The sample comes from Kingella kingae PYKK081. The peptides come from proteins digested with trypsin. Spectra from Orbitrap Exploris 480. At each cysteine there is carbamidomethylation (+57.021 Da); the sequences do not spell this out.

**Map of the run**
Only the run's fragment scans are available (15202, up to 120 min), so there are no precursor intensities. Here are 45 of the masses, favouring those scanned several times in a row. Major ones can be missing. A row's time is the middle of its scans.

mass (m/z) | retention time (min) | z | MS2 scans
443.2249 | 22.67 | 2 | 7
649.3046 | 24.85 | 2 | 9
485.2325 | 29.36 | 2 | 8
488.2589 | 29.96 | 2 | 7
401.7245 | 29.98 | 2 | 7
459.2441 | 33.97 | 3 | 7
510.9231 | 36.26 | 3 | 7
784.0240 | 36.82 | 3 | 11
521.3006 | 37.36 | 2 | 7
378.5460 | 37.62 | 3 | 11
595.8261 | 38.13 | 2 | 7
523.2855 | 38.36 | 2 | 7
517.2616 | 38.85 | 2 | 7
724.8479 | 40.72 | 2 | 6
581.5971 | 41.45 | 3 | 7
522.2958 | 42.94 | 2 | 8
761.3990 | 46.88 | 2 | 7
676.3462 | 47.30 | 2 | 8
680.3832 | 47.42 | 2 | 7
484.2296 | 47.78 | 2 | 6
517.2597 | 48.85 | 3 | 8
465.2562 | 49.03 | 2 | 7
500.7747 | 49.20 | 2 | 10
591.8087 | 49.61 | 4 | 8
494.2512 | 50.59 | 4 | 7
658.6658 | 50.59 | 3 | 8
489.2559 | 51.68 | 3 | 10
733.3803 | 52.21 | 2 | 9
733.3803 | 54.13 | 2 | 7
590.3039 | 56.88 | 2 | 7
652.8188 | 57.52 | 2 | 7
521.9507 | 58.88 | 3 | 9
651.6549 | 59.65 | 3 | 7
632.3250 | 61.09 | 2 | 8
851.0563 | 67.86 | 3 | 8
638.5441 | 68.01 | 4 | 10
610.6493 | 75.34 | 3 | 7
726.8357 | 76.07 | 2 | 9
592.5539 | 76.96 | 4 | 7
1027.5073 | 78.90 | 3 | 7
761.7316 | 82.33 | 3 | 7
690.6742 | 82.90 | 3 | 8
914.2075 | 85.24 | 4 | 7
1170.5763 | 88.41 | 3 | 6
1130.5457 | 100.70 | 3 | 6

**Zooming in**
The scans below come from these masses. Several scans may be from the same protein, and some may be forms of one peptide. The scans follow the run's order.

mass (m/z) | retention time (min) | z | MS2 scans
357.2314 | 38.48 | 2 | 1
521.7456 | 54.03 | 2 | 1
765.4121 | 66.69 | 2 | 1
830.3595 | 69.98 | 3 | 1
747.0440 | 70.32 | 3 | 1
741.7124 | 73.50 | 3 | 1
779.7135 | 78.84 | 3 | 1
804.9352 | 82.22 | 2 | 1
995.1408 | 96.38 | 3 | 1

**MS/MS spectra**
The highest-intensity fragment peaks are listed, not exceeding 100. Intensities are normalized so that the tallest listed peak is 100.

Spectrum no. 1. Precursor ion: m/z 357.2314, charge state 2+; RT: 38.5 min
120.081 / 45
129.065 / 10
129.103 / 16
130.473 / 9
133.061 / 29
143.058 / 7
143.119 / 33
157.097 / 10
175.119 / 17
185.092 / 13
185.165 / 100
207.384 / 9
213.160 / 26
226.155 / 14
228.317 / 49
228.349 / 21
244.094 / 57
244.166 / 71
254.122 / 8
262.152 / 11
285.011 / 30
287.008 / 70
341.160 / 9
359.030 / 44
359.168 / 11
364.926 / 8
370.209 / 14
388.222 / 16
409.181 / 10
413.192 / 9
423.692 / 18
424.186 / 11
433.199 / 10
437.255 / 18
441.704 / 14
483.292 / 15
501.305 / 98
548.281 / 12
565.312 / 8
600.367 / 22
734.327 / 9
Proposed peptide: LVLGSPK (confidence 95%)
From: Protoporphyrinogen oxidase (NCTC10529_01568, A0AAX2J637)
Annotated peaks:
a2: 185.165
y5: 501.305
y2: 244.166
b2: 213.160
y6: 600.367
y1-H2O: 129.103
y4: 388.222
y5-H2O: 483.292
y2-H2O: 226.155
y4-H2O: 370.209

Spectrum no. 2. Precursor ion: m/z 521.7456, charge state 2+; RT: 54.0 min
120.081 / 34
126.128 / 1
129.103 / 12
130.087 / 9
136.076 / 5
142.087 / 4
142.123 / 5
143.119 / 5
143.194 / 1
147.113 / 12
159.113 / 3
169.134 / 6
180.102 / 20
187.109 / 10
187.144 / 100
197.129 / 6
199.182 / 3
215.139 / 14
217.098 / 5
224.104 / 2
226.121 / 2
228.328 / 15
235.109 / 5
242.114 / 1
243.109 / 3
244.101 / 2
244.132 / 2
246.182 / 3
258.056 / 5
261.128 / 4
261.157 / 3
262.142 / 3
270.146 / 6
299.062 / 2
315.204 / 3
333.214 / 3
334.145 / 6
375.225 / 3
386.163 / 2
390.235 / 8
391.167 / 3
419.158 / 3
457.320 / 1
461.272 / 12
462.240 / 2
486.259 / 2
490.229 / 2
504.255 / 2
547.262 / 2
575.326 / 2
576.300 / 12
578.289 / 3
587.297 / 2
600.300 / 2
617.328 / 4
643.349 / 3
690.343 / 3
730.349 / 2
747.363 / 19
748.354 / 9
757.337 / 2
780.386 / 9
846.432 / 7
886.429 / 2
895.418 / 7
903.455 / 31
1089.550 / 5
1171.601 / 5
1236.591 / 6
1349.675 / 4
Proposed peptide: FDYNQLDK (confidence 99%)
From: Protoporphyrinogen oxidase (NCTC10529_01568, A0AAX2J637)
Annotated peaks:
imm F: 120.081
y1-H2O: 129.103
y1: 147.113
y6: 780.386
y1-NH3: 130.087
y7: 895.418
a2: 235.109
imm Y: 136.076
y5: 617.328
y2: 262.142
y3: 375.225
y5-NH3: 600.300
y2-H2O: 244.132
y4-NH3: 486.259

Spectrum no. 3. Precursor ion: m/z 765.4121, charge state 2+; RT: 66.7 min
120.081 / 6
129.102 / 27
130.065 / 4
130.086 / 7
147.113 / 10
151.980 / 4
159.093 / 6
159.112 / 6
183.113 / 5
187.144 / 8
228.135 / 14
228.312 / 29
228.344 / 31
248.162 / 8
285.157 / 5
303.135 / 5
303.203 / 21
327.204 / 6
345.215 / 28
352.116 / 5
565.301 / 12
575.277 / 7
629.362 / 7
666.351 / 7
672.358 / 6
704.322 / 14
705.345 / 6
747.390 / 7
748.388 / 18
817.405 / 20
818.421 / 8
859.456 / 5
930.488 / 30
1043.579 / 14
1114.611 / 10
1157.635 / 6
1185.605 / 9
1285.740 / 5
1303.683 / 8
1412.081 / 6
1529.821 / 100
Proposed peptide: LNSTALLIENQADK (confidence 99%)
From: Protoporphyrinogen oxidase (NCTC10529_01568, A0AAX2J637)
Annotated peaks:
p: 1529.821
y8: 930.488
y1-H2O: 129.102
y7: 817.405
y6: 704.322
y9: 1043.579
b2: 228.135
y10: 1114.611
y1: 147.113
y1-NH3: 130.086
y5: 575.277

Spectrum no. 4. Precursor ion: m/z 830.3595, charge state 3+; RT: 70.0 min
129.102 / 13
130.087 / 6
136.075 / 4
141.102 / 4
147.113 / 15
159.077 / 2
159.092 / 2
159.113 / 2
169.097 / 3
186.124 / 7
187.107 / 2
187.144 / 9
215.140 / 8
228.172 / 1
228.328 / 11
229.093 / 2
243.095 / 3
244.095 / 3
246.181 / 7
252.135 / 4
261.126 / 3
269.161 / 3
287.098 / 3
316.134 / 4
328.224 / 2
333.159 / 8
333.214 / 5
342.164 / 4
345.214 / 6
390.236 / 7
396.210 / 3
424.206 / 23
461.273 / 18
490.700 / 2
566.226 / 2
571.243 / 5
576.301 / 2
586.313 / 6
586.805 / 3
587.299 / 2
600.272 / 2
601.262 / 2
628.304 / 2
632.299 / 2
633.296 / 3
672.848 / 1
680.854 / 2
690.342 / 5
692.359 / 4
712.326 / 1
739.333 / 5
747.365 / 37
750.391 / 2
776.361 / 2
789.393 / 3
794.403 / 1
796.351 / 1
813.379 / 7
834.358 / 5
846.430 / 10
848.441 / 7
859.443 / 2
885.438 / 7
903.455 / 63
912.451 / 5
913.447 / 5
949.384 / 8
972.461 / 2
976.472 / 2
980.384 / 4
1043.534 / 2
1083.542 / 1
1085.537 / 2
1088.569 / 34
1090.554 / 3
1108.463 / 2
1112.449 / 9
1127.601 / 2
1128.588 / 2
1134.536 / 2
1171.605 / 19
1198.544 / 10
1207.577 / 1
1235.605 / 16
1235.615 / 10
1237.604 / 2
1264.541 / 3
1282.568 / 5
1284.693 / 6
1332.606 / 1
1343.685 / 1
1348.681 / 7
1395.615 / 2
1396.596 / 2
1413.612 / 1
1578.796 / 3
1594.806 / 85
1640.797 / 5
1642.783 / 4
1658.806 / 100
Proposed peptide: WGHGYSYEQVGLYDSDNDVER (confidence 90%)
From: Protoporphyrinogen oxidase (NCTC10529_01568, A0AAX2J637)
Annotated peaks:
y9: 1112.449
y8: 949.384
y11: 1282.568
y7: 834.358
b8: 980.384
imm Y: 136.075
b11: 1264.541
imm W: 159.092
y5: 632.299
b9: 1108.463
b8²⁺: 490.700
b5: 601.262

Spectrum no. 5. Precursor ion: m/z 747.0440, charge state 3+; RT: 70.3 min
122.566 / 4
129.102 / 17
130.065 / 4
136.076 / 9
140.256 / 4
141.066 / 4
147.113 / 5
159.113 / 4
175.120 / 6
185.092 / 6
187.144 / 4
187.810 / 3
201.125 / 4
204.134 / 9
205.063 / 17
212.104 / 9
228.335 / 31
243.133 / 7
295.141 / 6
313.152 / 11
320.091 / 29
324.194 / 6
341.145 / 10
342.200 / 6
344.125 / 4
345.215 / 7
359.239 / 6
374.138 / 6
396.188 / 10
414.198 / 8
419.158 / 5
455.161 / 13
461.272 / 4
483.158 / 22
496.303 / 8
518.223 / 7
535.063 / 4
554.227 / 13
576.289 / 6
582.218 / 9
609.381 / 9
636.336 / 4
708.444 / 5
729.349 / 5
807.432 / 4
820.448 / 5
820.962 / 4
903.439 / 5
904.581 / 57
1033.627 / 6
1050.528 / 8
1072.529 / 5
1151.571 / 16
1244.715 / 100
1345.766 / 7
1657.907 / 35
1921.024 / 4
Proposed peptide: M[+15.9949]GDYVPSQTPNEPVVLHAIR (confidence 99%)
From: Protoporphyrinogen oxidase (NCTC10529_01568, A0AAX2J637)
Annotated peaks:
y11: 1244.715
y8: 904.581
y15: 1657.907
b3: 320.091
b4: 483.158
b2: 205.063
a5: 554.227
a4: 455.161
PSQ internal: 313.152
PNE internal: 341.145
b5: 582.218
PN internal: 212.104
imm Y: 136.076
y5: 609.381
y4: 496.303
PSQT internal: 414.198
b5-CH4SO: 518.223
y12: 1345.766
y1: 175.120
PSQ-H2O internal: 295.141
y3: 359.239
y9: 1033.627
PS internal: 185.092
b4-CH4SO: 419.158
y6: 708.444
y15-H2O²⁺: 820.448
PNEPVV internal: 636.336
b2-CH4SO: 141.066

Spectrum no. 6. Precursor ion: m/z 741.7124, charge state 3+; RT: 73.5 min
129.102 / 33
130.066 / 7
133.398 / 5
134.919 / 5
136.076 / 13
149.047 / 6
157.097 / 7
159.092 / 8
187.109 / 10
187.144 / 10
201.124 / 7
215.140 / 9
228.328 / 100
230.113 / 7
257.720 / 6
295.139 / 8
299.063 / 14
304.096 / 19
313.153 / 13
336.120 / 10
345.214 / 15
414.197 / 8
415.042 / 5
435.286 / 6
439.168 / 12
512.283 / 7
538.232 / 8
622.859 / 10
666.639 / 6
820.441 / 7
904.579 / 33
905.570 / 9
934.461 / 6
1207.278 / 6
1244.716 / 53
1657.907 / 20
Compared with scan 5, this peptide measures about 15.99 Da lighter. Shared peaks include that scan's y8, y11 and y15. Moved by the same mass: scan 5's b3 to 304.096.
Proposed peptide: MGDYVPSQTPNEPVVLHAIR (confidence 60%)
From: Protoporphyrinogen oxidase (NCTC10529_01568, A0AAX2J637), if the peptide is right
Annotated peaks:
y11: 1244.716
y8: 904.579
y15: 1657.907
b3: 304.096
imm Y: 136.076
PSQ internal: 313.153
GDY internal: 336.120
y11²⁺: 622.859
PSQ-H2O internal: 295.139
PSQT internal: 414.197
y15-H2O²⁺: 820.441

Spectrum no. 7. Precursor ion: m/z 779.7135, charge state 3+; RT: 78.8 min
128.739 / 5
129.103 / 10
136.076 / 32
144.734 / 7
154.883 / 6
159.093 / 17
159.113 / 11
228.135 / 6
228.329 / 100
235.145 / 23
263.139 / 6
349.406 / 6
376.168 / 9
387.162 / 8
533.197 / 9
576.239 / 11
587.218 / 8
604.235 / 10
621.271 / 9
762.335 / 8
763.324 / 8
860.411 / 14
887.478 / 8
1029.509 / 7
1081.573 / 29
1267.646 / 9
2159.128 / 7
Proposed peptide: YVQNISSDYWGHDINALSVR (confidence 90%)
From: Protoporphyrinogen oxidase (NCTC10529_01568, A0AAX2J637)
Annotated peaks:
imm Y: 136.076
y10: 1081.573
a2: 235.145
imm W: 159.093
y15²⁺: 860.411
y11: 1267.646
y8: 887.478
b2: 263.139

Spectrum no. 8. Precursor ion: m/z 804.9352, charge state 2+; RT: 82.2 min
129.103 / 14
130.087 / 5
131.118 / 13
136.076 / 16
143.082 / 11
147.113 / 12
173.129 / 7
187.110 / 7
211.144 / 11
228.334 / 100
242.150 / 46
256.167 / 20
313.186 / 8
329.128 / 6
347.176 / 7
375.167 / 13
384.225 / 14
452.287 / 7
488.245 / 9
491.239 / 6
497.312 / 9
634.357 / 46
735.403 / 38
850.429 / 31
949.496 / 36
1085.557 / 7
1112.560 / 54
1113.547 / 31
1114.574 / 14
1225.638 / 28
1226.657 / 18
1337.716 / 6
Proposed peptide: AALQLYVDTPNYLK (confidence 99%)
From: Protoporphyrinogen oxidase (NCTC10529_01568, A0AAX2J637)
Annotated peaks:
y9: 1112.560
LQ internal: 242.150
y5: 634.357
y6: 735.403
y8: 949.496
y7: 850.429
y10: 1225.638
b3: 256.167
imm Y: 136.076
b4: 384.225
y1-H2O: 129.103
PNY internal: 375.167
y1: 147.113
b2: 143.082
b5: 497.312
ALQ internal: 313.186
y1-NH3: 130.087

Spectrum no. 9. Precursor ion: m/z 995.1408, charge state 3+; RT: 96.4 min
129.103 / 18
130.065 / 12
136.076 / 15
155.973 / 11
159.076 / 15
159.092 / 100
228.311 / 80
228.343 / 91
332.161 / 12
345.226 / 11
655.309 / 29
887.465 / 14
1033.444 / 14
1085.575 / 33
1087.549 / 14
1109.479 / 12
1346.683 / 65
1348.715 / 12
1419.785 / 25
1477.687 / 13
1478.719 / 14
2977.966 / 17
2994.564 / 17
Proposed peptide: SLGNIFMANSDVAWMPYAQNAIDEGLR (confidence 60%)
From: Protoporphyrinogen oxidase (NCTC10529_01568, A0AAX2J637), if the peptide is right
Annotated peaks:
imm W: 159.092
y12: 1346.683
imm Y: 136.076
y8: 887.465
y13: 1477.687
PYA internal: 332.161
y3: 345.226

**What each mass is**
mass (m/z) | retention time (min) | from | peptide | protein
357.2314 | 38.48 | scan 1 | LVLGSPK | Protoporphyrinogen oxidase (A0AAX2J637)
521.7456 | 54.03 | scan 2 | FDYNQLDK | Protoporphyrinogen oxidase (A0AAX2J637)
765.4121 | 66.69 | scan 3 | LNSTALLIENQADK | Protoporphyrinogen oxidase (A0AAX2J637)
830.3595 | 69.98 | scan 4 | WGHGYSYEQVGLYDSDNDVER | Protoporphyrinogen oxidase (A0AAX2J637)
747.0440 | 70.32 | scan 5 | M[+15.9949]GDYVPSQTPNEPVVLHAIR | Protoporphyrinogen oxidase (A0AAX2J637)
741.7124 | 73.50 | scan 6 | MGDYVPSQTPNEPVVLHAIR (uncertain) | Protoporphyrinogen oxidase (A0AAX2J637), if the peptide is right
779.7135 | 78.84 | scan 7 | YVQNISSDYWGHDINALSVR | Protoporphyrinogen oxidase (A0AAX2J637)
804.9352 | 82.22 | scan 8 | AALQLYVDTPNYLK | Protoporphyrinogen oxidase (A0AAX2J637)
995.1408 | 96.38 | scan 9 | SLGNIFMANSDVAWMPYAQNAIDEGLR (uncertain) | Protoporphyrinogen oxidase (A0AAX2J637), if the peptide is right

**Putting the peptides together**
- Scans 1, 2, 3, 4, 5, 7 and 8: 7 peptides of Protoporphyrinogen oxidase (NCTC10529_01568, A0AAX2J637). These scans cover residues 202-208, 230-243, 276-295, 357-364, 373-386, 479-498 and 558-578 of its 619 residues. Scans 6 and 9 may belong here too.